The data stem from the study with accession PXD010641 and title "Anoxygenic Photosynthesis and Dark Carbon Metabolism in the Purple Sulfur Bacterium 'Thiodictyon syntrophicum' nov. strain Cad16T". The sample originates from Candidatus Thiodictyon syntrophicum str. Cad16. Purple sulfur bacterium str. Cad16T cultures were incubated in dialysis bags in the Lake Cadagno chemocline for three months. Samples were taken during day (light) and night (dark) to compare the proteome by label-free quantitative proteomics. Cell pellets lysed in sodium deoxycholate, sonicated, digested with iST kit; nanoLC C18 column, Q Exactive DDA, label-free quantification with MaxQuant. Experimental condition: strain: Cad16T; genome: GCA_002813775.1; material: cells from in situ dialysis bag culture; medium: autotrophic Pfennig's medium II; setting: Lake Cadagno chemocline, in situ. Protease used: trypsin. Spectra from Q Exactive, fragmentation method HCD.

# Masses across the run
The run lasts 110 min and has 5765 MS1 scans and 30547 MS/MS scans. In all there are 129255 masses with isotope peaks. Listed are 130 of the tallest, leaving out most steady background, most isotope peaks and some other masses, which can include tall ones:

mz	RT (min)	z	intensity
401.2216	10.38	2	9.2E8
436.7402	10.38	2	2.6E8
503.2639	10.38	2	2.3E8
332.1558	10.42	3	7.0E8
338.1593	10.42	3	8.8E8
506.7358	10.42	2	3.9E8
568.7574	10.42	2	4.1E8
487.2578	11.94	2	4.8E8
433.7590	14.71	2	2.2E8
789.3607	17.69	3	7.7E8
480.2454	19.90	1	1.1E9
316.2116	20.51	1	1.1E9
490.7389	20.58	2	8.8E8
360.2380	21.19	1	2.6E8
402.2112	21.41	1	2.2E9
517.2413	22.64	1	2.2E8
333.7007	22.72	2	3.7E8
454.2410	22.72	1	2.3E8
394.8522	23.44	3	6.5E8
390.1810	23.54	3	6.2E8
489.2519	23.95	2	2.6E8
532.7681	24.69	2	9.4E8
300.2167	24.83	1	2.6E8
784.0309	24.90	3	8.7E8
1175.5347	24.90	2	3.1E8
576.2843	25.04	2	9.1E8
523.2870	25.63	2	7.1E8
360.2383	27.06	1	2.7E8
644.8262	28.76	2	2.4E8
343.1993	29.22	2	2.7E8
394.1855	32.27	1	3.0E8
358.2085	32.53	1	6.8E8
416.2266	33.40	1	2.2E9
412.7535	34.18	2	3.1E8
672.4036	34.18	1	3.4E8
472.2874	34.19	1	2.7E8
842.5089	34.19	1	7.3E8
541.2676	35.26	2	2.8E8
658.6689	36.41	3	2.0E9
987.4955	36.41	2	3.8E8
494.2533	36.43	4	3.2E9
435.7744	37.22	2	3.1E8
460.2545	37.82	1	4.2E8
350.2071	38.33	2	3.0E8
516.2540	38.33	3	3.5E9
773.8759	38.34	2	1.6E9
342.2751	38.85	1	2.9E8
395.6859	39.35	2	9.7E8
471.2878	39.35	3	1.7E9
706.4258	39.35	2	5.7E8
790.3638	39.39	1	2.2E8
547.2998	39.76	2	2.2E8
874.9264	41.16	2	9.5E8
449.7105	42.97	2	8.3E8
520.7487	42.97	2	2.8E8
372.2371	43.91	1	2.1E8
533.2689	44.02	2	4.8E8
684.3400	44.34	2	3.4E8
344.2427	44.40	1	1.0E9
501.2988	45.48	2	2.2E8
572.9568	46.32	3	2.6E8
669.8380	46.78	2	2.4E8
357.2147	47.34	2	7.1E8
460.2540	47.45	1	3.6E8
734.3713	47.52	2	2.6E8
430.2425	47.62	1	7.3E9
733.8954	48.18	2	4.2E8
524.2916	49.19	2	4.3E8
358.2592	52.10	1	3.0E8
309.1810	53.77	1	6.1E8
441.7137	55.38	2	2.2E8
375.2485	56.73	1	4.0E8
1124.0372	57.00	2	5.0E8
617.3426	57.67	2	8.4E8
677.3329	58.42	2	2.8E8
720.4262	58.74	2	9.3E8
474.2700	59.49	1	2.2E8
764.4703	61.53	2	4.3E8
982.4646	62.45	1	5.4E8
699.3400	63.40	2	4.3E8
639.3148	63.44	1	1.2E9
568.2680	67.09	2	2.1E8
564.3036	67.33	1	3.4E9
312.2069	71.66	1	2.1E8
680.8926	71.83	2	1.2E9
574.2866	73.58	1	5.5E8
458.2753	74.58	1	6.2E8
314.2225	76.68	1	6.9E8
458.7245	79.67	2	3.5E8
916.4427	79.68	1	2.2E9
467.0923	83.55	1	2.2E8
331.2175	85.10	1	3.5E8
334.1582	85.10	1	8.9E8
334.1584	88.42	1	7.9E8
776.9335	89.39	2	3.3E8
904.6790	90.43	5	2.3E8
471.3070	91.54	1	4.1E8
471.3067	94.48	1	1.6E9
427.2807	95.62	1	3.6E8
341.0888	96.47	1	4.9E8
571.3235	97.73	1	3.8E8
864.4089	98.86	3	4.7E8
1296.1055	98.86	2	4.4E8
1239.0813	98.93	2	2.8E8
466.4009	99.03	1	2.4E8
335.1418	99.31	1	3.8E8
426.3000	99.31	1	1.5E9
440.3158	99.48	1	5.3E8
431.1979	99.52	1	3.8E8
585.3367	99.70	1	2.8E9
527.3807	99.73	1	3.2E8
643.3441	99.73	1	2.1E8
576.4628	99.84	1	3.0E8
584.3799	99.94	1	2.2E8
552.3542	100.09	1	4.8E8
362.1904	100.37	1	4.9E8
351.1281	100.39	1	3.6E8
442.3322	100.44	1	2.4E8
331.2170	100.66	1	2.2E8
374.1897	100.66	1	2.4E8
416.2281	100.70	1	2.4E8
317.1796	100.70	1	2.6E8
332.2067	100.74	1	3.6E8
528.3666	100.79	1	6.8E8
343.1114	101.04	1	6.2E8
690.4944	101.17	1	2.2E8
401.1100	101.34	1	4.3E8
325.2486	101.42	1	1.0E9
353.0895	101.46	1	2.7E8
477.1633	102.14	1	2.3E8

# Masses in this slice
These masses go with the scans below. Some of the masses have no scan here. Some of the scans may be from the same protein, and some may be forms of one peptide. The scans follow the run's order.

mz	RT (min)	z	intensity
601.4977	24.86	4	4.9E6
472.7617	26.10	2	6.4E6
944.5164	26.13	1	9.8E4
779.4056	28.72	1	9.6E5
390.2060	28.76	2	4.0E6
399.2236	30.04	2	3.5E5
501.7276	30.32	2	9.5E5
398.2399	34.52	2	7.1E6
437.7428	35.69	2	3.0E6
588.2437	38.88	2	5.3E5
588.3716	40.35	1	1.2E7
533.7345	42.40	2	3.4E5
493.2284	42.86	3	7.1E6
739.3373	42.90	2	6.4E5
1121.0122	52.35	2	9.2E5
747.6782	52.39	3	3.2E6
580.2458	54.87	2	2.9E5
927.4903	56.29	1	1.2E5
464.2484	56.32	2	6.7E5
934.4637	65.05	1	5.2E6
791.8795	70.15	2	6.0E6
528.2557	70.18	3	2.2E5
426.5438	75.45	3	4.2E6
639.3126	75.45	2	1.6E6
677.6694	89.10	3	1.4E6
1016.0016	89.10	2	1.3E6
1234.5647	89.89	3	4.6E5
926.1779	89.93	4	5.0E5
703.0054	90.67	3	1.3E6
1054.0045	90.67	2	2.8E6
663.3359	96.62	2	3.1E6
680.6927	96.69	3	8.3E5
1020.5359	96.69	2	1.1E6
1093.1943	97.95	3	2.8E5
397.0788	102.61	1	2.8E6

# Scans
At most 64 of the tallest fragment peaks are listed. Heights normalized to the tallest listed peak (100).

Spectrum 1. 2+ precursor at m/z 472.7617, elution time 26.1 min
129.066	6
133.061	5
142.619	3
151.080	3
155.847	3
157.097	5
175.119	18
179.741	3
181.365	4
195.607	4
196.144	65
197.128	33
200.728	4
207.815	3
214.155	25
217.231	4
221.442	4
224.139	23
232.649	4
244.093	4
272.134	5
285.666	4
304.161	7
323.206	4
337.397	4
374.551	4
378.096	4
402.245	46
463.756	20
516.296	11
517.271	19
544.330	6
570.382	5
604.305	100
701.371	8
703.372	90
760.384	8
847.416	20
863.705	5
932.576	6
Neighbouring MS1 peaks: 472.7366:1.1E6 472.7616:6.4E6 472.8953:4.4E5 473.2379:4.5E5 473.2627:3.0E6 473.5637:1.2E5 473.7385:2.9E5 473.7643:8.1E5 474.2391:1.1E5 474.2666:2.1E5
Potential peptides:
* QIVSDLNR	firm
Source protein: 1,4-alpha-glucan branching enzyme GlgB (glgB, A0A2K8U232, Candidatus Thiodictyon)
Ion assignments:
| m/z | ion |
|---|---|
| 175.119 | y1 |
| 402.245 | y3 |
| 517.271 | y4 |
| 604.305 | y5 |
| 703.372 | y6 |
| 272.134 | y2-NH3 |
| 224.139 | b2-H2O |
| 323.206 | b3-H2O |
| 214.155 | a2 |
| 463.756 | precursor-H2O^2 |

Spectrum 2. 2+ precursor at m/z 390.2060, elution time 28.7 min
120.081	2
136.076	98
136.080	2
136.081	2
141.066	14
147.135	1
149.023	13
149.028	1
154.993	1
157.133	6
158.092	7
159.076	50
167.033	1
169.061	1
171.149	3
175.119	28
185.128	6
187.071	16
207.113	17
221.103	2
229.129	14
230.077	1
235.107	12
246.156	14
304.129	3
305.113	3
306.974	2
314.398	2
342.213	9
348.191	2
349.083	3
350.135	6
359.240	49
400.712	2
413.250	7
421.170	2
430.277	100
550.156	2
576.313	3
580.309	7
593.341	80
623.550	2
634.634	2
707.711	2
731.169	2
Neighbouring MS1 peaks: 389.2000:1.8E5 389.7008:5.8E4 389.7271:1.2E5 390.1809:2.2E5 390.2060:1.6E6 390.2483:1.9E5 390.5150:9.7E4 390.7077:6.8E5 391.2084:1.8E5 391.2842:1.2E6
Potential peptides:
* DAYALAR	firm
Source protein: 1,4-alpha-glucan branching enzyme GlgB (glgB, A0A2K8U232, Candidatus Thiodictyon)
Ion assignments:
| m/z | ion |
|---|---|
| 175.119 | y1 |
| 246.156 | y2 |
| 359.240 | y3 |
| 430.277 | y4 |
| 593.341 | y5 |
| 187.071 | b2 |
| 350.135 | b3 |
| 421.170 | b4 |
| 158.092 | y1-NH3 |
| 229.129 | y2-NH3 |
| 342.213 | y3-NH3 |
| 413.250 | y4-NH3 |
| 576.313 | y5-NH3 |
| 169.061 | b2-H2O |
| 159.076 | a2 |
| 157.133 | int(AL-CO) |
| 185.128 | int(AL) |
| 207.113 | int(AY-CO) |
| 235.107 | int(AY) |
| 348.191 | int(YAL) |
| 136.076 | imm. Y |

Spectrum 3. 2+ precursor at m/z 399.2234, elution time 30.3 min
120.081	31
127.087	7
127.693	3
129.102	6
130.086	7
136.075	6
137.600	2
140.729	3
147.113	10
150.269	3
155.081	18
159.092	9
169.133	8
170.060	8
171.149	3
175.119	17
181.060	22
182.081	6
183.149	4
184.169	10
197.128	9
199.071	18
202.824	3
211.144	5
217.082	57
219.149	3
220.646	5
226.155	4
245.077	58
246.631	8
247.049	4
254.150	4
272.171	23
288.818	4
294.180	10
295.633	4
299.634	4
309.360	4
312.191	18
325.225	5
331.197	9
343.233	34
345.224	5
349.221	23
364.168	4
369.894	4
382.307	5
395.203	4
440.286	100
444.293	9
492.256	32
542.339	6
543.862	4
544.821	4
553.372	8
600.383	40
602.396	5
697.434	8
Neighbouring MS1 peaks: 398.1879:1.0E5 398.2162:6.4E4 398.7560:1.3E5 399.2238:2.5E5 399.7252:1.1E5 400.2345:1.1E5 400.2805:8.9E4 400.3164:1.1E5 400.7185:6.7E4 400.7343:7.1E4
Potential peptides:
* DELPPVK	tentative
Source protein: 1,4-alpha-glucan branching enzyme GlgB (glgB, A0A2K8U232, Candidatus Thiodictyon), if the peptide is right
Ion assignments:
| m/z | ion |
|---|---|
| 147.113 | y1 |
| 343.233 | y3 |
| 440.286 | y4 |
| 220.646 | y4^2 |
| 553.372 | y5 |
| 245.077 | b2 |
| 129.102 | y1-H2O |
| 130.086 | y1-NH3 |
| 325.225 | y3-H2O |
| 217.082 | a2 |
| 294.180 | int(PPV) |
Further peaks fit a co-eluting peptide: VPGVVAVR, charge 2, m/z 398.76; its peaks: y1 175.119, b2 197.128, b3 254.150, y3 345.224, y4 444.293, y6 600.383, y7 697.434

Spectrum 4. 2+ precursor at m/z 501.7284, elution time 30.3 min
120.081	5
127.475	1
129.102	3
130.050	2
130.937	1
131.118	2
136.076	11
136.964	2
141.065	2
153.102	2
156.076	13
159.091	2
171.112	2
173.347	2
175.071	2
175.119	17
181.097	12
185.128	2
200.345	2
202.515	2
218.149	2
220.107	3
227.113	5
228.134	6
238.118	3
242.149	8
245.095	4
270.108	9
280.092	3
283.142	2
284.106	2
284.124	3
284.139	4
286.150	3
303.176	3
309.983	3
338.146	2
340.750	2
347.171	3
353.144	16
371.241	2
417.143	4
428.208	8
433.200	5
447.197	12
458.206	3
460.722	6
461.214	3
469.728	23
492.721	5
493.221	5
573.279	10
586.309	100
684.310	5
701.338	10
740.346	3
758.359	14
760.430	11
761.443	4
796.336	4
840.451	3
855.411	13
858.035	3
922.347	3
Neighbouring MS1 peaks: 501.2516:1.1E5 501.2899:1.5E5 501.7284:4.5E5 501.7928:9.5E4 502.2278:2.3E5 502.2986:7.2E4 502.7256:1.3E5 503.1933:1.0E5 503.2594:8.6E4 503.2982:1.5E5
Potential peptides:
* M[Oxidation]PGDPWQR	firm
Source protein: 1,4-alpha-glucan branching enzyme GlgB (glgB, A0A2K8U232, Candidatus Thiodictyon)
Ion assignments:
| m/z | ion |
|---|---|
| 175.119 | y1 |
| 303.176 | y2 |
| 586.309 | y4 |
| 701.338 | y5 |
| 758.359 | y6 |
| 855.411 | y7 |
| 428.208 | y7^2 |
| 245.095 | b2 |
| 417.143 | b4 |
| 286.150 | y2-NH3 |
| 684.310 | y5-NH3 |
| 740.346 | y6-H2O |
| 181.097 | b2-CH4SO |
| 238.118 | b3-CH4SO |
| 284.106 | b3-H2O |
| 353.144 | b4-CH4SO |
| 469.728 | precursor-CH4SO^2 |
| 492.721 | precursor-H2O^2 |
| 270.108 | int(PGD) |
| 284.139 | int(PW) |
| 159.091 | imm. W |
| 493.221 | precursor-H2O^2 iso1 |

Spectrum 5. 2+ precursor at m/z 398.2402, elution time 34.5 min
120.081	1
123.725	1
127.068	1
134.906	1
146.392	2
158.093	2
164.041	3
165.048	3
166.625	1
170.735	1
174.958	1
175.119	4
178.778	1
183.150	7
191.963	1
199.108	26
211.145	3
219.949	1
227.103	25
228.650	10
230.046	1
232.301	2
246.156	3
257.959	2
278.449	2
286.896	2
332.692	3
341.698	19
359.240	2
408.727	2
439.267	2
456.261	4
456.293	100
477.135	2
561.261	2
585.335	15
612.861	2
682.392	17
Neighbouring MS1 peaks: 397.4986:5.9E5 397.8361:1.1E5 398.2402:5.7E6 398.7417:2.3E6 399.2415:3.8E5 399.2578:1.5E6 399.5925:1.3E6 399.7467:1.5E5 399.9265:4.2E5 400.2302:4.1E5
Potential peptides:
* LPEPLAR	firm
Source protein: 1,4-alpha-glucan branching enzyme GlgB (glgB, A0A2K8U232, Candidatus Thiodictyon)
Ion assignments:
| m/z | ion |
|---|---|
| 175.119 | y1 |
| 246.156 | y2 |
| 359.240 | y3 |
| 456.293 | y4 |
| 228.650 | y4^2 |
| 585.335 | y5 |
| 682.392 | y6 |
| 341.698 | y6^2 |
| 211.145 | b2 |
| 158.093 | y1-NH3 |
| 439.267 | y4-NH3 |
| 332.692 | y6-H2O^2 |
| 183.150 | a2 |
| 199.108 | int(PE-CO) |
| 227.103 | int(PE) |

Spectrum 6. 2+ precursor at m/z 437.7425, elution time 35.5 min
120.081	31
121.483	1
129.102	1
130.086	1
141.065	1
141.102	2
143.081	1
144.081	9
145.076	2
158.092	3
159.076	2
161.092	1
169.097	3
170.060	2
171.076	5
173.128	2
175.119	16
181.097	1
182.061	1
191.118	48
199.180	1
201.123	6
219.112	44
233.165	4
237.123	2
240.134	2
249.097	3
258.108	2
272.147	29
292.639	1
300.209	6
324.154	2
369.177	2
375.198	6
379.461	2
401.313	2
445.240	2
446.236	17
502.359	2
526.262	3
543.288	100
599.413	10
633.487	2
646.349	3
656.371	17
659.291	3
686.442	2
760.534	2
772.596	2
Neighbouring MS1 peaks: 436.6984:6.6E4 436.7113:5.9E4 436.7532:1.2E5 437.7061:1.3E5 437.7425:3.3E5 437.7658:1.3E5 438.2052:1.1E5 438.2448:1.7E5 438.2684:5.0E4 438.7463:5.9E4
Potential peptides:
* AFLPAAER	firm
Source protein: 1,4-alpha-glucan branching enzyme GlgB (glgB, A0A2K8U232, Candidatus Thiodictyon)
Ion assignments:
| m/z | ion |
|---|---|
| 175.119 | y1 |
| 375.198 | y3 |
| 446.236 | y4 |
| 543.288 | y5 |
| 272.147 | y5^2 |
| 656.371 | y6 |
| 219.112 | b2 |
| 158.092 | y1-NH3 |
| 526.262 | y5-NH3 |
| 191.118 | a2 |
| 141.102 | int(PA-CO) |
| 143.081 | int(AA) |
| 169.097 | int(PA) |
| 240.134 | int(PAA) |
| 369.177 | int(PAAE) |
| 120.081 | imm. F |

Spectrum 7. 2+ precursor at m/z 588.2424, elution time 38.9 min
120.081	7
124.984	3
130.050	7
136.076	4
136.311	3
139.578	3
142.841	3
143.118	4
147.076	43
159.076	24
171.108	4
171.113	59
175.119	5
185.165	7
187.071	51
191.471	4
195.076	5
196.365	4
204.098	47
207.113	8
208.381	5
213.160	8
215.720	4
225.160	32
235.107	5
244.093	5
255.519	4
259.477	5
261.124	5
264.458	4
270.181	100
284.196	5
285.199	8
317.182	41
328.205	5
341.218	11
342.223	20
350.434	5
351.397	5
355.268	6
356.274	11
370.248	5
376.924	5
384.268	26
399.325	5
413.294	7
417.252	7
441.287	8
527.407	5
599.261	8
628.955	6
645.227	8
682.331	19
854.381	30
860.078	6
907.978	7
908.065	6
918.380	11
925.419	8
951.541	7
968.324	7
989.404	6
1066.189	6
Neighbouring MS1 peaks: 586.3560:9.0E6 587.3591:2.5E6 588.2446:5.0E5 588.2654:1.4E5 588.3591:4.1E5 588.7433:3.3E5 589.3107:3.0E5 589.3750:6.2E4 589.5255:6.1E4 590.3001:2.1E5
Potential peptides:
* DAAGDFM[Oxidation]NYR	tentative
Source protein: 1,4-alpha-glucan branching enzyme GlgB (glgB, A0A2K8U232, Candidatus Thiodictyon), if the peptide is right
Ion assignments:
| m/z | ion |
|---|---|
| 175.119 | y1 |
| 599.261 | y4 |
| 918.380 | y7 |
| 187.071 | b2 |
| 682.331 | y5-CH4SO |
| 854.381 | y7-CH4SO |
| 925.419 | y8-CH4SO |
| 159.076 | a2 |
| 120.081 | imm. F |
| 136.076 | imm. Y |

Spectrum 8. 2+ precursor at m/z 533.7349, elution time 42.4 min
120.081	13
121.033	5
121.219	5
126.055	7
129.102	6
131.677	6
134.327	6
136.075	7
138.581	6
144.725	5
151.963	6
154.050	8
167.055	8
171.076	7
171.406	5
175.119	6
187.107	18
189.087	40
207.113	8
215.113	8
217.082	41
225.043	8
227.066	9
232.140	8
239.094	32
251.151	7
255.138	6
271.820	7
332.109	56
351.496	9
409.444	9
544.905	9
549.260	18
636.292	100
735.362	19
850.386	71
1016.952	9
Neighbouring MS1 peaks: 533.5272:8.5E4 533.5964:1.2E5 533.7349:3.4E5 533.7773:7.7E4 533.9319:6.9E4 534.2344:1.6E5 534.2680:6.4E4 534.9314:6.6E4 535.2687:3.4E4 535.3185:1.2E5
Potential peptides:
* SEDVSWMGR	firm
Source protein: 1,4-alpha-glucan branching enzyme GlgB (glgB, A0A2K8U232, Candidatus Thiodictyon)
Ion assignments:
| m/z | ion |
|---|---|
| 175.119 | y1 |
| 232.140 | y2 |
| 549.260 | y4 |
| 636.292 | y5 |
| 735.362 | y6 |
| 850.386 | y7 |
| 217.082 | b2 |
| 332.109 | b3 |
| 215.113 | y2-NH3 |
| 189.087 | a2 |
| 187.107 | int(VS) |

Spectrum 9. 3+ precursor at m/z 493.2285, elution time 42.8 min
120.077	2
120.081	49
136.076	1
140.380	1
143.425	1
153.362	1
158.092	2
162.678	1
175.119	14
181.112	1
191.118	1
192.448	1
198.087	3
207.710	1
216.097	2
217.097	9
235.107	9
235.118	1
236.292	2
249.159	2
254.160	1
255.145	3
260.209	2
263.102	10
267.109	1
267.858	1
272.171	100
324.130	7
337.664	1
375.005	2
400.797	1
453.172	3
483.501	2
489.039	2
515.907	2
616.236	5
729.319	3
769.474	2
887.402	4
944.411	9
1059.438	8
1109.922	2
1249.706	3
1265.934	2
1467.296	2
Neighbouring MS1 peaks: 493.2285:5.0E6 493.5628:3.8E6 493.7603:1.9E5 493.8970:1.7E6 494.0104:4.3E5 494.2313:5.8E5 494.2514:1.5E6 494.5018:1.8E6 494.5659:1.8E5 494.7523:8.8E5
Potential peptides:
* FDGSALYEHADPR	good
Source protein: 1,4-alpha-glucan branching enzyme GlgB (glgB, A0A2K8U232, Candidatus Thiodictyon)
Ion assignments:
| m/z | ion |
|---|---|
| 175.119 | y1 |
| 272.171 | y2 |
| 887.402 | y7 |
| 263.102 | b2 |
| 158.092 | y1-NH3 |
| 254.160 | y2-H2O |
| 255.145 | y2-NH3 |
| 235.107 | a2 |
| 198.087 | int(GSA-H2O) |
| 216.097 | int(GSA) |
| 267.109 | int(EH) |
| 324.130 | int(HAD) |
| 453.172 | int(EHAD) |
| 120.081 | imm. F |
| 136.076 | imm. Y |

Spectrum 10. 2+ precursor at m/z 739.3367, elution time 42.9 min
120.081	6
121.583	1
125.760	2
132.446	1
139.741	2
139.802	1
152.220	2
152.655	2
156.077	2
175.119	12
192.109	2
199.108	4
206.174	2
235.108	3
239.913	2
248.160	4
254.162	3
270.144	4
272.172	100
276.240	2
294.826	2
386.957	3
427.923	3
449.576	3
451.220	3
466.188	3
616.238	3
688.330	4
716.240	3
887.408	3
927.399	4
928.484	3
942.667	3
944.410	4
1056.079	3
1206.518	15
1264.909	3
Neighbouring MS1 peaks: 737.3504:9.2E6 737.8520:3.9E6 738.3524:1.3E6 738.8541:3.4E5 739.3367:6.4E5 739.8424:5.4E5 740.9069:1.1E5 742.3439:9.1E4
Same neutral mass as scan 9, at another charge and at about the same time. Recurring here: scan 9's y1, y2 and y7.
Potential peptides:
* FDGSALYEHADPR	good
Source protein: 1,4-alpha-glucan branching enzyme GlgB (glgB, A0A2K8U232, Candidatus Thiodictyon)
Ion assignments:
| m/z | ion |
|---|---|
| 175.119 | y1 |
| 272.172 | y2 |
| 887.408 | y7 |
| 1206.518 | b11 |
| 254.162 | y2-H2O |
| 235.108 | a2 |
| 120.081 | imm. F |

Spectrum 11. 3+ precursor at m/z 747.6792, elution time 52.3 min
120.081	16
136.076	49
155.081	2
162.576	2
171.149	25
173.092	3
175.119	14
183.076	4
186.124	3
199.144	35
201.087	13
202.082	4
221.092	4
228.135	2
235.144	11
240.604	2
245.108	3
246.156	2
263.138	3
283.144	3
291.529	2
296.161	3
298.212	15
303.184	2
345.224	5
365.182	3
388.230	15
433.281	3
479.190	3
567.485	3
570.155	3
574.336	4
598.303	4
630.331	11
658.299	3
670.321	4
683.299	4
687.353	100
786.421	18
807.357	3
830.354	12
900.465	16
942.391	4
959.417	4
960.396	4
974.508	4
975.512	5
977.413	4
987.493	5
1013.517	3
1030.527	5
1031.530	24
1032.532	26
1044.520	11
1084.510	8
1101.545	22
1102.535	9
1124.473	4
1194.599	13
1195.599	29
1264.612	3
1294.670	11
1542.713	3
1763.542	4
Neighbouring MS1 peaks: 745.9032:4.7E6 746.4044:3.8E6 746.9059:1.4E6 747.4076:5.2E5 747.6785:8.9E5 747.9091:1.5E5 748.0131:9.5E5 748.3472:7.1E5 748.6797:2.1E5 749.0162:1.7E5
Potential peptides:
* EALNSDAEFYGGSNVGNQGGVR	firm
Source protein: 1,4-alpha-glucan branching enzyme GlgB (glgB, A0A2K8U232, Candidatus Thiodictyon)
Ion assignments:
| m/z | ion |
|---|---|
| 175.119 | y1 |
| 388.230 | y4 |
| 630.331 | y6 |
| 687.353 | y7 |
| 786.421 | y8 |
| 900.465 | y9 |
| 987.493 | y10 |
| 1044.520 | y11 |
| 1101.545 | y12 |
| 1264.612 | y13 |
| 201.087 | b2 |
| 830.354 | b8 |
| 977.413 | b9 |
| 670.321 | y7-NH3 |
| 1084.510 | y12-NH3 |
| 183.076 | b2-H2O |
| 296.161 | b3-H2O |
| 683.299 | b7-H2O |
| 959.417 | b9-H2O |
| 960.396 | b9-NH3 |
| 173.092 | a2 |
| 202.082 | int(NS) |
| 221.092 | int(YG) |
| 228.135 | int(LN) |
| 120.081 | imm. F |
| 136.076 | imm. Y |

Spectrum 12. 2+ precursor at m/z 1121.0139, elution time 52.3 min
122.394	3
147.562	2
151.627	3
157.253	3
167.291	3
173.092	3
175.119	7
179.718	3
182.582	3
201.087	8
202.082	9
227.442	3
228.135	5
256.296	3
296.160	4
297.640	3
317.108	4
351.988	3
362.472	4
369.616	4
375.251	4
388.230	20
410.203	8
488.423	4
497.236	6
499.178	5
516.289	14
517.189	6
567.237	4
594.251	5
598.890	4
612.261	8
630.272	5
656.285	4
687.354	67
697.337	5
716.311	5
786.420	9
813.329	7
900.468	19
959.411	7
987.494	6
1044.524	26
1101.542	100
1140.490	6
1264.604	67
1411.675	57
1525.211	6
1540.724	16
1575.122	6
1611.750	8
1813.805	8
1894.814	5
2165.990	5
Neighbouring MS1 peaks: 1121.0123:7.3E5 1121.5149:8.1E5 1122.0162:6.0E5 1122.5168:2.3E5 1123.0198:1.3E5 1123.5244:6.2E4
Same neutral mass as scan 11, at another charge and at about the same time. Shared peaks include scan 11's y4, y7, y8, y9, y10, y11, y12 and y13.
Potential peptides:
* EALNSDAEFYGGSNVGNQGGVR	firm
Source protein: 1,4-alpha-glucan branching enzyme GlgB (glgB, A0A2K8U232, Candidatus Thiodictyon)
Ion assignments:
| m/z | ion |
|---|---|
| 175.119 | y1 |
| 388.230 | y4 |
| 516.289 | y5 |
| 687.354 | y7 |
| 786.420 | y8 |
| 900.468 | y9 |
| 987.494 | y10 |
| 1044.524 | y11 |
| 1101.542 | y12 |
| 1264.604 | y13 |
| 1411.675 | y14 |
| 1540.724 | y15 |
| 1611.750 | y16 |
| 1813.805 | y18 |
| 201.087 | b2 |
| 630.272 | b6 |
| 1140.490 | b10 |
| 697.337 | y14-H2O^2 |
| 296.160 | b3-H2O |
| 410.203 | b4-H2O |
| 497.236 | b5-H2O |
| 612.261 | b6-H2O |
| 813.329 | b8-NH3 |
| 959.411 | b9-H2O |
| 173.092 | a2 |
| 202.082 | int(NS) |
| 228.135 | int(LN) |
| 317.108 | int(NSD) |

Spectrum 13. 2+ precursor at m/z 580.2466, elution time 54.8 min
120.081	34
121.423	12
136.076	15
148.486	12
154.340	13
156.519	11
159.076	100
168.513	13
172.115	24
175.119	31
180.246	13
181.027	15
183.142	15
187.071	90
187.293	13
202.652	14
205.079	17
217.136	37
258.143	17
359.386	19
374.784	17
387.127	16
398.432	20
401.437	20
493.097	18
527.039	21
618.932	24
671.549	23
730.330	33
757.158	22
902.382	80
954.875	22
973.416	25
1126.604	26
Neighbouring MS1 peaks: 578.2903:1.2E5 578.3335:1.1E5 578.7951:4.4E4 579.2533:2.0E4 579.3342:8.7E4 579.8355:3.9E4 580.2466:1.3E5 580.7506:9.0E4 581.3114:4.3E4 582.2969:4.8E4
Potential peptides:
* DAAGDFMNYR	fair
Source protein: 1,4-alpha-glucan branching enzyme GlgB (glgB, A0A2K8U232, Candidatus Thiodictyon), if the peptide is right
Ion assignments:
| m/z | ion |
|---|---|
| 175.119 | y1 |
| 730.330 | y5 |
| 902.382 | y7 |
| 973.416 | y8 |
| 187.071 | b2 |
| 159.076 | a2 |
| 120.081 | imm. F |
| 136.076 | imm. Y |

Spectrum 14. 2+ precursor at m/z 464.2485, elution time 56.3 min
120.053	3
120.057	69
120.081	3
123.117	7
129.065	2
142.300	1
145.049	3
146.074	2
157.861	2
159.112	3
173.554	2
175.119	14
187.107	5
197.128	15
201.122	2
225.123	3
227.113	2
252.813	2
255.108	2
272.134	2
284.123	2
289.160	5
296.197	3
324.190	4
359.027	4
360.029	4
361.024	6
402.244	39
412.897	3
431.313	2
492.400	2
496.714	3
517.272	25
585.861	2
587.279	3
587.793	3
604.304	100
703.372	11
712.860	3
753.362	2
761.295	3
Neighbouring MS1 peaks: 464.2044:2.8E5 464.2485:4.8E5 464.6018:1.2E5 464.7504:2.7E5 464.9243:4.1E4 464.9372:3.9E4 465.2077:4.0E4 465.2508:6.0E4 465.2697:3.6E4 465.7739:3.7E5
Relative to scan 1, this peptide measures about 17.03 Da lighter. The peaks in common include that scan's y1, y3, y4, y5 and y6.
Potential peptides:
* [Gln->pyro-Glu]-QIVSDLNR	firm
Source protein: 1,4-alpha-glucan branching enzyme GlgB (glgB, A0A2K8U232, Candidatus Thiodictyon)
Ion assignments:
| m/z | ion |
|---|---|
| 175.119 | y1 |
| 289.160 | y2 |
| 402.244 | y3 |
| 517.272 | y4 |
| 604.304 | y5 |
| 703.372 | y6 |
| 225.123 | b2 |
| 324.190 | b3 |
| 272.134 | y2-NH3 |
| 587.279 | y5-NH3 |
| 197.128 | a2 |
| 296.197 | a3 |
| 159.112 | int(VS-CO) |
| 187.107 | int(VS) |

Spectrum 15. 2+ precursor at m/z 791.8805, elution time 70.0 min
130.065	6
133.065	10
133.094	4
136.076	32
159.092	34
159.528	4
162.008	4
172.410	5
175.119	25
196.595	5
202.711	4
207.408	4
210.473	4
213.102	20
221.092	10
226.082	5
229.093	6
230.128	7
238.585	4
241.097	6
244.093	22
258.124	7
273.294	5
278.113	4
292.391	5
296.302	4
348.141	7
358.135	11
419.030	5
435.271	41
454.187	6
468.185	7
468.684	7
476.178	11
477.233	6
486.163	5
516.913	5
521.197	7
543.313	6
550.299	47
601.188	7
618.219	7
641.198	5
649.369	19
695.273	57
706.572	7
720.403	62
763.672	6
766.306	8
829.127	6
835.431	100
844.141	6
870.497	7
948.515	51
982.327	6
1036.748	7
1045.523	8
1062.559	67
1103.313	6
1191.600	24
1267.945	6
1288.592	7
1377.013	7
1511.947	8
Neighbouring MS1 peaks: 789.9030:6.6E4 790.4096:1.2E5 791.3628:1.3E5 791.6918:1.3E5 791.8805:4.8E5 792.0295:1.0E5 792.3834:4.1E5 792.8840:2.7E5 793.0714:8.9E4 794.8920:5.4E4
Potential peptides:
* YGGNENLDAVDFIR	firm
Source protein: 1,4-alpha-glucan branching enzyme GlgB (glgB, A0A2K8U232, Candidatus Thiodictyon)
Ion assignments:
| m/z | ion |
|---|---|
| 175.119 | y1 |
| 435.271 | y3 |
| 550.299 | y4 |
| 649.369 | y5 |
| 720.403 | y6 |
| 835.431 | y7 |
| 948.515 | y8 |
| 1062.559 | y9 |
| 1191.600 | y10 |
| 221.092 | b2 |
| 278.113 | b3 |
| 521.197 | b5 |
| 1045.523 | y9-NH3 |
| 618.219 | b6-NH3 |
| 226.082 | int(NE-H2O) |
| 229.093 | int(GGN) |
| 244.093 | int(NE) |
| 358.135 | int(NEN) |
| 136.076 | imm. Y |

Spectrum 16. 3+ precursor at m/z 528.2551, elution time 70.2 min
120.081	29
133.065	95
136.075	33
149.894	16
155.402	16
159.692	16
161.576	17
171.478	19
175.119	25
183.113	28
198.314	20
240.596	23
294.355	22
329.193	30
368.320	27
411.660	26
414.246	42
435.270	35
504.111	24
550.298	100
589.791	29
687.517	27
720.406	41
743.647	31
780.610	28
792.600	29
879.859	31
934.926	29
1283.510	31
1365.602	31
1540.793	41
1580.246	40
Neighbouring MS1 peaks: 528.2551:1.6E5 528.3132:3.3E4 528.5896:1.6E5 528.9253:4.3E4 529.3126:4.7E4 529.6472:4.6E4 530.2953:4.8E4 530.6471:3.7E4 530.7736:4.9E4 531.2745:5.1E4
The same neutral mass as scan 15, at another charge and at about the same time. Recurring here: that scan's y1, y3, y4 and y6.
Potential peptides:
* YGGNENLDAVDFIR	good
Source protein: 1,4-alpha-glucan branching enzyme GlgB (glgB, A0A2K8U232, Candidatus Thiodictyon)
Ion assignments:
| m/z | ion |
|---|---|
| 175.119 | y1 |
| 435.270 | y3 |
| 550.298 | y4 |
| 720.406 | y6 |
| 120.081 | imm. F |
| 136.075 | imm. Y |

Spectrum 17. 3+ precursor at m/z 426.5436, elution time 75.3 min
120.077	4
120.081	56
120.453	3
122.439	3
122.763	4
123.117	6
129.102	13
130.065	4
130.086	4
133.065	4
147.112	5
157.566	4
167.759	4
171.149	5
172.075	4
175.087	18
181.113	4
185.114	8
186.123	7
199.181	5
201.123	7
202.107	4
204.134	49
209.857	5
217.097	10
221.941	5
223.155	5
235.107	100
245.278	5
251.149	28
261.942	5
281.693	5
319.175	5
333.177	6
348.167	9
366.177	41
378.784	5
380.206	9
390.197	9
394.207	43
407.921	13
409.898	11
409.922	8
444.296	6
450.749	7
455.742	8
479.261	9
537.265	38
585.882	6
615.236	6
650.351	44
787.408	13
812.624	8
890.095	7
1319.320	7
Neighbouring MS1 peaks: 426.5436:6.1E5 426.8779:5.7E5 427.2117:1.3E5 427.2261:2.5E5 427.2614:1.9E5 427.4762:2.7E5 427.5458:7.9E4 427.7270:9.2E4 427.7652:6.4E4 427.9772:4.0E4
Potential peptides:
* DFDLHLFGEGK	firm
Source protein: 1,4-alpha-glucan branching enzyme GlgB (glgB, A0A2K8U232, Candidatus Thiodictyon)
Ion assignments:
| m/z | ion |
|---|---|
| 147.112 | y1 |
| 204.134 | y2 |
| 333.177 | y3 |
| 390.197 | y4 |
| 537.265 | y5 |
| 650.351 | y6 |
| 787.408 | y7 |
| 394.207 | y7^2 |
| 450.749 | y8^2 |
| 129.102 | y1-H2O |
| 130.086 | y1-NH3 |
| 186.123 | y2-H2O |
| 235.107 | a2 |
| 223.155 | int(LH-CO) |
| 251.149 | int(LH) |
| 366.177 | int(DLH) |
| 479.261 | int(DLHL) |
| 120.081 | imm. F |

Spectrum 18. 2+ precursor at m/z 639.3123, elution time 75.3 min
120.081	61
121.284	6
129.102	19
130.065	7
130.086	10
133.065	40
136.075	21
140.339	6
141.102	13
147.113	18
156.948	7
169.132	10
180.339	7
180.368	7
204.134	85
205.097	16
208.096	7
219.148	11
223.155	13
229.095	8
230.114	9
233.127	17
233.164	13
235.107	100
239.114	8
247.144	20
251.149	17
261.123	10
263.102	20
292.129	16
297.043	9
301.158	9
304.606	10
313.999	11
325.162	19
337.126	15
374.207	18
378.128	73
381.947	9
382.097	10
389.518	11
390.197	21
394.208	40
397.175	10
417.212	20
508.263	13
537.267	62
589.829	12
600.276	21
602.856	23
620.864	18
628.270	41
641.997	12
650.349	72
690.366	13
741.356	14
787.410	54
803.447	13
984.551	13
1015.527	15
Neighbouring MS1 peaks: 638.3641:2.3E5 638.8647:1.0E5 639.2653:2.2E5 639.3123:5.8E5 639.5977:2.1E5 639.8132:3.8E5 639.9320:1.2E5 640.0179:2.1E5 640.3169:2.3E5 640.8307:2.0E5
Same neutral mass as scan 17, in a different charge state and at about the same time. Shared peaks include scan 17's y1, y2, y4, y5, y6, y7 and y7^2.
Potential peptides:
* DFDLHLFGEGK	firm
Source protein: 1,4-alpha-glucan branching enzyme GlgB (glgB, A0A2K8U232, Candidatus Thiodictyon)
Ion assignments:
| m/z | ion |
|---|---|
| 147.113 | y1 |
| 204.134 | y2 |
| 390.197 | y4 |
| 537.267 | y5 |
| 650.349 | y6 |
| 787.410 | y7 |
| 394.208 | y7^2 |
| 1015.527 | y9 |
| 508.263 | y9^2 |
| 263.102 | b2 |
| 378.128 | b3 |
| 628.270 | b5 |
| 741.356 | b6 |
| 129.102 | y1-H2O |
| 130.086 | y1-NH3 |
| 235.107 | a2 |
| 600.276 | a5 |
| 205.097 | int(FG) |
| 223.155 | int(LH-CO) |
| 251.149 | int(LH) |
| 120.081 | imm. F |

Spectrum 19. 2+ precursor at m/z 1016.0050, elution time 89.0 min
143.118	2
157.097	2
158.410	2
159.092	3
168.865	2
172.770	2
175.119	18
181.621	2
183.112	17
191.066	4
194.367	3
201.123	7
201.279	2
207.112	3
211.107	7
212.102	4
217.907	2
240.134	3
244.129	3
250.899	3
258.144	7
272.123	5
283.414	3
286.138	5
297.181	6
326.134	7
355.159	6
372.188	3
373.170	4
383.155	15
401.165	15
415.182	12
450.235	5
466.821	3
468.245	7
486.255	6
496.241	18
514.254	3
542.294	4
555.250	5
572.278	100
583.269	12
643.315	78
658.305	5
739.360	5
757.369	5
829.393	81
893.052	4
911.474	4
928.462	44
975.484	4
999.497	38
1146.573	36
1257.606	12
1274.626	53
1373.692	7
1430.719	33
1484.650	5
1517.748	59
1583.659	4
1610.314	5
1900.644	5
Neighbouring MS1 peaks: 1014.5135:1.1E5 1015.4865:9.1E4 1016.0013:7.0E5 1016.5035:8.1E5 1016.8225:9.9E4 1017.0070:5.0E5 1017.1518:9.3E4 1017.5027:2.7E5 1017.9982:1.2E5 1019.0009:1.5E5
Potential peptides:
* EVDGISGVQFAVWAPNADR	firm
Source protein: 1,4-alpha-glucan branching enzyme GlgB (glgB, A0A2K8U232, Candidatus Thiodictyon)
Ion assignments:
| m/z | ion |
|---|---|
| 175.119 | y1 |
| 572.278 | y5 |
| 643.315 | y6 |
| 829.393 | y7 |
| 928.462 | y8 |
| 999.497 | y9 |
| 1146.573 | y10 |
| 1274.626 | y11 |
| 1373.692 | y12 |
| 1430.719 | y13 |
| 1517.748 | y14 |
| 401.165 | b4 |
| 514.254 | b5 |
| 658.305 | b7 |
| 757.369 | b8 |
| 555.250 | y5-NH3 |
| 1257.606 | y11-NH3 |
| 211.107 | b2-H2O |
| 326.134 | b3-H2O |
| 383.155 | b4-H2O |
| 496.241 | b5-H2O |
| 583.269 | b6-H2O |
| 739.360 | b8-H2O |
| 201.123 | a2 |
| 373.170 | a4 |
| 486.255 | a5 |
| 157.097 | int(GV) |
| 212.102 | int(PN) |
| 240.134 | int(GIS-H2O) |
| 244.129 | int(SGV) |
| 258.144 | int(GIS) |
| 272.123 | int(VDG) |
| 286.138 | int(DGI) |
| 372.188 | int(SGVQ) |
| 159.092 | imm. W |

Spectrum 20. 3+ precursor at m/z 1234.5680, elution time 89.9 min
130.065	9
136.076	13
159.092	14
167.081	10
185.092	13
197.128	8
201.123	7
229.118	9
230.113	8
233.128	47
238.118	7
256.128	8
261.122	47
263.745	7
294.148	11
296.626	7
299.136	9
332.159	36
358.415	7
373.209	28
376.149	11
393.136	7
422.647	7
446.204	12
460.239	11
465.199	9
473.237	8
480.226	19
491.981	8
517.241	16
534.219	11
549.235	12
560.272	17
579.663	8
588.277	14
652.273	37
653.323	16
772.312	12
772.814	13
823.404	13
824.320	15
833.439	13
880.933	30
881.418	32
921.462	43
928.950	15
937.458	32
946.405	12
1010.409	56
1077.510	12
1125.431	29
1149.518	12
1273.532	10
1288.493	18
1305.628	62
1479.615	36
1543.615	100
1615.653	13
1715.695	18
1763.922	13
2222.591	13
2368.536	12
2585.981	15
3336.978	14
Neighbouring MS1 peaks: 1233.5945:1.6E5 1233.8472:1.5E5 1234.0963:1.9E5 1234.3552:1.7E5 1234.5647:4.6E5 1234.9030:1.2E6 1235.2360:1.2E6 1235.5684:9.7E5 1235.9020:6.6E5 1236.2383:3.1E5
Potential peptides:
* IDPYANAFQERPETAGLITAPSAYDWGDGDWM[Oxidation]K	good
Source protein: 1,4-alpha-glucan branching enzyme GlgB (glgB, A0A2K8U232, Candidatus Thiodictyon)
Ion assignments:
| m/z | ion |
|---|---|
| 294.148 | y2 |
| 480.226 | y3 |
| 652.273 | y5 |
| 824.320 | y7 |
| 1010.409 | y8 |
| 1125.431 | y9 |
| 1288.493 | y10 |
| 1543.615 | y13 |
| 772.312 | y13^2 |
| 1715.695 | y15 |
| 229.118 | b2 |
| 560.272 | b5 |
| 1149.518 | b10 |
| 1305.628 | b11 |
| 653.323 | b11^2 |
| 937.458 | b17^2 |
| 588.277 | y5-CH4SO |
| 946.405 | y8-CH4SO |
| 1479.615 | y13-CH4SO |
| 928.950 | b17-NH3^2 |
| 201.123 | a2 |
| 167.081 | int(PS-H2O) |
| 185.092 | int(PS) |
| 230.113 | int(TAG) |
| 233.128 | int(PY-CO) |
| 238.118 | int(APS-H2O) |
| 256.128 | int(APS) |
| 261.122 | int(PY) |
| 332.159 | int(PYA) |
| 376.149 | int(DPY) |
| 446.204 | int(PYAN) |
| 517.241 | int(PYANA) |
| 534.219 | int(PSAYD) |
| 136.076 | imm. Y |
| 159.092 | imm. W |
| 772.814 | y13^2 iso1 |

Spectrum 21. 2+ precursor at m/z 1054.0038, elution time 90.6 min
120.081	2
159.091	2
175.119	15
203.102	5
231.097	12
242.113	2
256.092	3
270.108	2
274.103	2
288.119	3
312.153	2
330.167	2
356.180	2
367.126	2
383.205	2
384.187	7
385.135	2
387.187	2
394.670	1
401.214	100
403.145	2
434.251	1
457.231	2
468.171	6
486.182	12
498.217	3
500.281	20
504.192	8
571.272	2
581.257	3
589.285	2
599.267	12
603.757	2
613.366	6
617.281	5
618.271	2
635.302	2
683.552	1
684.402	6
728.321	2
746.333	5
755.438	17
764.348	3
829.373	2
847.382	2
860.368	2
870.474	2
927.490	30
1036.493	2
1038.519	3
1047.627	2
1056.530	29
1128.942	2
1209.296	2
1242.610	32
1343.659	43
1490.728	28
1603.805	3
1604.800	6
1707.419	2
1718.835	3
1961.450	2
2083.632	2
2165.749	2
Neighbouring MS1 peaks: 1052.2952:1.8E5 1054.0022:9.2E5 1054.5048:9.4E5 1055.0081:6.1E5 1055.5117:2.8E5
Potential peptides:
* TEGTDLFTWEGDAALVPER	firm
Source protein: 1,4-alpha-glucan branching enzyme GlgB (glgB, A0A2K8U232, Candidatus Thiodictyon)
Ion assignments:
| m/z | ion |
|---|---|
| 175.119 | y1 |
| 401.214 | y3 |
| 500.281 | y4 |
| 613.366 | y5 |
| 684.402 | y6 |
| 755.438 | y7 |
| 870.474 | y8 |
| 927.490 | y9 |
| 1056.530 | y10 |
| 1242.610 | y11 |
| 1343.659 | y12 |
| 1490.728 | y13 |
| 1603.805 | y14 |
| 1718.835 | y15 |
| 231.097 | b2 |
| 288.119 | b3 |
| 504.192 | b5 |
| 617.281 | b6 |
| 764.348 | b7 |
| 383.205 | y3-H2O |
| 384.187 | y3-NH3 |
| 1038.519 | y10-H2O |
| 270.108 | b3-H2O |
| 486.182 | b5-H2O |
| 599.267 | b6-H2O |
| 746.333 | b7-H2O |
| 847.382 | b8-H2O |
| 203.102 | a2 |
| 589.285 | a6 |
| 256.092 | int(GTD-H2O) |
| 274.103 | int(GTD) |
| 312.153 | int(TDL-H2O) |
| 330.167 | int(TDL) |
| 387.187 | int(GTDL) |
| 403.145 | int(EGTD) |
| 120.081 | imm. F |
| 159.091 | imm. W |
| 1604.800 | y14 iso1 |

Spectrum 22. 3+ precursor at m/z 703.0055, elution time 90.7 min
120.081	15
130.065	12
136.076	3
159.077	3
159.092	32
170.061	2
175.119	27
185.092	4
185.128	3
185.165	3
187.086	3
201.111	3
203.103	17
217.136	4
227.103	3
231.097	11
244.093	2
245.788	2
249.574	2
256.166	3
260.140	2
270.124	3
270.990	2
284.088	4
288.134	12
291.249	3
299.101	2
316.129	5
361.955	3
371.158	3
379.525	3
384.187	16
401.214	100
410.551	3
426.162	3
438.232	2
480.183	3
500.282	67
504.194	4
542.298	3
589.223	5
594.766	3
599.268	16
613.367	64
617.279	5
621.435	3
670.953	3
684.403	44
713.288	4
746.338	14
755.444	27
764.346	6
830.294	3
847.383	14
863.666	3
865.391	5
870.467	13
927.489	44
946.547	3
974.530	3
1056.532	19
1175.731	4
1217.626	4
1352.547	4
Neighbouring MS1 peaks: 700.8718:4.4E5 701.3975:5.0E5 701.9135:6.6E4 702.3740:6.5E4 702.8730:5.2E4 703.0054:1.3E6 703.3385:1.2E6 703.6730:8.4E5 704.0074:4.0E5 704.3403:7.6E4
The same neutral mass as scan 21, at another charge and at about the same time. The peaks in common include scan 21's y3, y4, y5, y6, y7, y8, y9 and y10.
Potential peptides:
* TEGTDLFTWEGDAALVPER	firm
Source protein: 1,4-alpha-glucan branching enzyme GlgB (glgB, A0A2K8U232, Candidatus Thiodictyon)
Ion assignments:
| m/z | ion |
|---|---|
| 175.119 | y1 |
| 401.214 | y3 |
| 201.111 | y3^2 |
| 500.282 | y4 |
| 613.367 | y5 |
| 684.403 | y6 |
| 755.444 | y7 |
| 870.467 | y8 |
| 927.489 | y9 |
| 1056.532 | y10 |
| 231.097 | b2 |
| 504.194 | b5 |
| 617.279 | b6 |
| 764.346 | b7 |
| 865.391 | b8 |
| 384.187 | y3-NH3 |
| 371.158 | b4-H2O |
| 599.268 | b6-H2O |
| 746.338 | b7-H2O |
| 847.383 | b8-H2O |
| 203.103 | a2 |
| 159.077 | int(GT) |
| 185.128 | int(AL) |
| 227.103 | int(PE) |
| 244.093 | int(GDA) |
| 256.166 | int(AAL) |
| 260.140 | int(TW-CO) |
| 270.124 | int(TW-H2O) |
| 288.134 | int(TW) |
| 316.129 | int(WE) |
| 120.081 | imm. F |
| 159.092 | imm. W |

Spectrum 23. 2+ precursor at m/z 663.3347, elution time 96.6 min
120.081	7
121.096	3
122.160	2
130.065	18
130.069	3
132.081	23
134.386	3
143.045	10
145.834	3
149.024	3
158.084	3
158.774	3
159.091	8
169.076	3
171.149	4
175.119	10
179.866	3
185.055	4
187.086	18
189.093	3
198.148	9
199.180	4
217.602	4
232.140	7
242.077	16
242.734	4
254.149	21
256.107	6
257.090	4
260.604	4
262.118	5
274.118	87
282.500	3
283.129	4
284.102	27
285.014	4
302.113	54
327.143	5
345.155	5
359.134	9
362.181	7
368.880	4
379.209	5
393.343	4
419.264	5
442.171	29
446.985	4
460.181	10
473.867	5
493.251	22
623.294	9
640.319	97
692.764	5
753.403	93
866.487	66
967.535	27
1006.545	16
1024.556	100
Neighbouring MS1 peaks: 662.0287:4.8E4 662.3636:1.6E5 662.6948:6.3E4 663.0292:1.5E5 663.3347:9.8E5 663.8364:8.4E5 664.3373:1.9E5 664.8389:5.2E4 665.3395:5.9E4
Potential peptides:
* DWGTLIFNFGR	firm
Source protein: 1,4-alpha-glucan branching enzyme GlgB (glgB, A0A2K8U232, Candidatus Thiodictyon)
Ion assignments:
| m/z | ion |
|---|---|
| 175.119 | y1 |
| 232.140 | y2 |
| 379.209 | y3 |
| 493.251 | y4 |
| 640.319 | y5 |
| 753.403 | y6 |
| 866.487 | y7 |
| 967.535 | y8 |
| 1024.556 | y9 |
| 302.113 | b2 |
| 359.134 | b3 |
| 460.181 | b4 |
| 362.181 | y3-NH3 |
| 623.294 | y5-NH3 |
| 1006.545 | y9-H2O |
| 284.102 | b2-H2O |
| 442.171 | b4-H2O |
| 274.118 | a2 |
| 262.118 | int(FN) |
| 327.143 | int(WGT-H2O) |
| 345.155 | int(WGT) |
| 120.081 | imm. F |
| 159.091 | imm. W |

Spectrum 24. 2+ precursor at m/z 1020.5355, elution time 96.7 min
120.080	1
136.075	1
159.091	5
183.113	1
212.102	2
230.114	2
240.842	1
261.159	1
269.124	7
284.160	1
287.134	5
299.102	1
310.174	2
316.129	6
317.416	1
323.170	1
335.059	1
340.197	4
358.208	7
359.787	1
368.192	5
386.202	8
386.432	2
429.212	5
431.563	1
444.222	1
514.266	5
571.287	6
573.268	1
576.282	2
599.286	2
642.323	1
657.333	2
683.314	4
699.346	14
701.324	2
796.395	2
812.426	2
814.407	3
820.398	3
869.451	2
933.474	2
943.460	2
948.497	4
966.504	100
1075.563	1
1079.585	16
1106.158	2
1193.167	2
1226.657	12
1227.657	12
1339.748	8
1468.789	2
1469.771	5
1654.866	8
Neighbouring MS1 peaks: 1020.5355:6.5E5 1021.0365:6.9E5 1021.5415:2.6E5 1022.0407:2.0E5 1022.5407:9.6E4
Potential peptides:
* GATGVWELFIPGIGAGGFYK	firm
Source protein: 1,4-alpha-glucan branching enzyme GlgB (glgB, A0A2K8U232, Candidatus Thiodictyon)
Ion assignments:
| m/z | ion |
|---|---|
| 310.174 | y2 |
| 514.266 | y4 |
| 571.287 | y5 |
| 642.323 | y6 |
| 699.346 | y7 |
| 812.426 | y8 |
| 869.451 | y9 |
| 966.504 | y10 |
| 1079.585 | y11 |
| 1226.657 | y12 |
| 1339.748 | y13 |
| 1468.789 | y14 |
| 1654.866 | y15 |
| 230.114 | b3 |
| 287.134 | b4 |
| 386.202 | b5 |
| 701.324 | b7 |
| 814.407 | b8 |
| 1469.771 | b15 |
| 212.102 | b3-H2O |
| 269.124 | b4-H2O |
| 368.192 | b5-H2O |
| 683.314 | b7-H2O |
| 796.395 | b8-H2O |
| 943.460 | b9-H2O |
| 358.208 | a5 |
| 261.159 | int(LF) |
| 316.129 | int(WE) |
| 429.212 | int(WEL) |
| 444.222 | int(TGVW) |
| 576.282 | int(WELF) |
| 120.080 | imm. F |
| 136.075 | imm. Y |
| 159.091 | imm. W |
| 1227.657 | y12 iso1 |

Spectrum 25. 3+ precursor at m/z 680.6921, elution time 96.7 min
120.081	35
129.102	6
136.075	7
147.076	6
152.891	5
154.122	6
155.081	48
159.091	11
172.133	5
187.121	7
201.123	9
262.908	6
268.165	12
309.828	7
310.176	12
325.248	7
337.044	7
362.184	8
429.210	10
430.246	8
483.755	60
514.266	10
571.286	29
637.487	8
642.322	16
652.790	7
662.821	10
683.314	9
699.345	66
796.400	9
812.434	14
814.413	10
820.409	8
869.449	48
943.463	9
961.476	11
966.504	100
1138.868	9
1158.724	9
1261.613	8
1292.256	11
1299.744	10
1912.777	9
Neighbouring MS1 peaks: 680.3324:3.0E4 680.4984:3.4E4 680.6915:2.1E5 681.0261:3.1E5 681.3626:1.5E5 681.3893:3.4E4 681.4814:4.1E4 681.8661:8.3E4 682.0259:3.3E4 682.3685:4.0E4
Same neutral mass as scan 24, in a different charge state and at about the same time. The peaks in common include scan 24's y2, y4, y5, y6, y7, y8, y9 and y10.
Potential peptides:
* GATGVWELFIPGIGAGGFYK	firm
Source protein: 1,4-alpha-glucan branching enzyme GlgB (glgB, A0A2K8U232, Candidatus Thiodictyon)
Ion assignments:
| m/z | ion |
|---|---|
| 310.176 | y2 |
| 514.266 | y4 |
| 571.286 | y5 |
| 642.322 | y6 |
| 699.345 | y7 |
| 812.434 | y8 |
| 869.449 | y9 |
| 966.504 | y10 |
| 483.755 | y10^2 |
| 814.413 | b8 |
| 961.476 | b9 |
| 129.102 | y1-H2O |
| 147.076 | y2-NH3^2 |
| 683.314 | b7-H2O |
| 796.400 | b8-H2O |
| 943.463 | b9-H2O |
| 155.081 | int(PG) |
| 268.165 | int(IPG) |
| 429.210 | int(WEL) |
| 120.081 | imm. F |
| 136.075 | imm. Y |
| 159.091 | imm. W |

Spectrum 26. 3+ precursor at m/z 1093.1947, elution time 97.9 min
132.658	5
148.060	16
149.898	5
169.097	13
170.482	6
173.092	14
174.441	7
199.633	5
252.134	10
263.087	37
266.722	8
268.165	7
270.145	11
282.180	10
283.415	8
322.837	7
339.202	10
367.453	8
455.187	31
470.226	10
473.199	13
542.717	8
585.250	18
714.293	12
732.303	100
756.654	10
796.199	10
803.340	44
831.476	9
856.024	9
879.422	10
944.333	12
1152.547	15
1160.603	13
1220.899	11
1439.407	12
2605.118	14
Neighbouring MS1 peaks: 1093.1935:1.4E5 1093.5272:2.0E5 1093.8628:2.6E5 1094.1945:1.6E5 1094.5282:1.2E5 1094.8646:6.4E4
Potential peptides:
* GAGTDAPPADLDTLDVDAGPLASAAVIAPATAEDE	tentative
Source protein: 1,4-alpha-glucan branching enzyme GlgB (glgB, A0A2K8U232, Candidatus Thiodictyon), if the peptide is right
Ion assignments:
| m/z | ion |
|---|---|
| 148.060 | y1 |
| 263.087 | y2 |
| 732.303 | y7 |
| 803.340 | y8 |
| 473.199 | b6 |
| 714.293 | y7-H2O |
| 455.187 | b6-H2O |
| 169.097 | int(AP) |
| 173.092 | int(AT) |
| 252.134 | int(PAT-H2O) |
| 268.165 | int(GPL) |
| 270.145 | int(PAT) |
| 282.180 | int(PLA) |
| 339.202 | int(AGPL) |
| 470.226 | int(PATAE) |
| 585.250 | int(PATAED) |

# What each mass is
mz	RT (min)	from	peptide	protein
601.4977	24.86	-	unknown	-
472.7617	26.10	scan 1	QIVSDLNR	glgB
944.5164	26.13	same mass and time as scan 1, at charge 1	QIVSDLNR	glgB
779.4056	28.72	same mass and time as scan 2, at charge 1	DAYALAR	glgB
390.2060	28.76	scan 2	DAYALAR	glgB
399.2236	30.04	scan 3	DELPPVK (uncertain)	glgB, if the peptide is right
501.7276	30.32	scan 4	M[Oxidation]PGDPWQR	glgB
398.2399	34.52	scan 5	LPEPLAR	glgB
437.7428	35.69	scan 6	AFLPAAER	glgB
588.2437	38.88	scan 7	DAAGDFM[Oxidation]NYR (only a guess)	glgB, if the peptide is right
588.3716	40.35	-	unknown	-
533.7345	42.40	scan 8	SEDVSWMGR	glgB
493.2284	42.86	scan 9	FDGSALYEHADPR	glgB
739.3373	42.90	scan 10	FDGSALYEHADPR	glgB
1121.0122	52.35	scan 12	EALNSDAEFYGGSNVGNQGGVR	glgB
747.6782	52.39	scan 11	EALNSDAEFYGGSNVGNQGGVR	glgB
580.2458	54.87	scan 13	DAAGDFMNYR (uncertain)	glgB, if the peptide is right
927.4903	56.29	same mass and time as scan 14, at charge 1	[Gln->pyro-Glu]-QIVSDLNR	glgB
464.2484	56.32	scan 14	[Gln->pyro-Glu]-QIVSDLNR	glgB
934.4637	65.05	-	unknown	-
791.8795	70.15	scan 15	YGGNENLDAVDFIR	glgB
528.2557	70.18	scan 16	YGGNENLDAVDFIR	glgB
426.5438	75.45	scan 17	DFDLHLFGEGK	glgB
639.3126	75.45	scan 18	DFDLHLFGEGK	glgB
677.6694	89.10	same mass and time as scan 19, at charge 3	EVDGISGVQFAVWAPNADR	glgB
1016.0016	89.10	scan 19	EVDGISGVQFAVWAPNADR	glgB
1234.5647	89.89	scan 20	IDPYANAFQERPETAGLITAPSAYDWGDGDWM[Oxidation]K	glgB
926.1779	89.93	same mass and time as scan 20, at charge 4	IDPYANAFQERPETAGLITAPSAYDWGDGDWM[Oxidation]K	glgB
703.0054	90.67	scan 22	TEGTDLFTWEGDAALVPER	glgB
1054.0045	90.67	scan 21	TEGTDLFTWEGDAALVPER	glgB
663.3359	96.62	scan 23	DWGTLIFNFGR	glgB
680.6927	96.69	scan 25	GATGVWELFIPGIGAGGFYK	glgB
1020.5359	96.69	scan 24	GATGVWELFIPGIGAGGFYK	glgB
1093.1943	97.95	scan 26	GAGTDAPPADLDTLDVDAGPLASAAVIAPATAEDE (uncertain)	glgB, if the peptide is right
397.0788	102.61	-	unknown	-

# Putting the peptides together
- Scans 1, 2, 4, 5, 6, 8, 9, 10, 11, 12, 14, 15, 16, 17, 18, 19, 20, 21, 22, 23, 24 and 25: 15 peptides of 1,4-alpha-glucan branching enzyme GlgB (glgB, A0A2K8U232, Candidatus Thiodictyon). These scans cover residues 11-17, 43-50, 63-81, 108-118, 132-150, 171-190, 204-236, 348-367, 373-383, 431-444, 543-550, 603-610 and 680-710 of its 774 residues. Scans 3, 7, 13 and 26 may belong here too.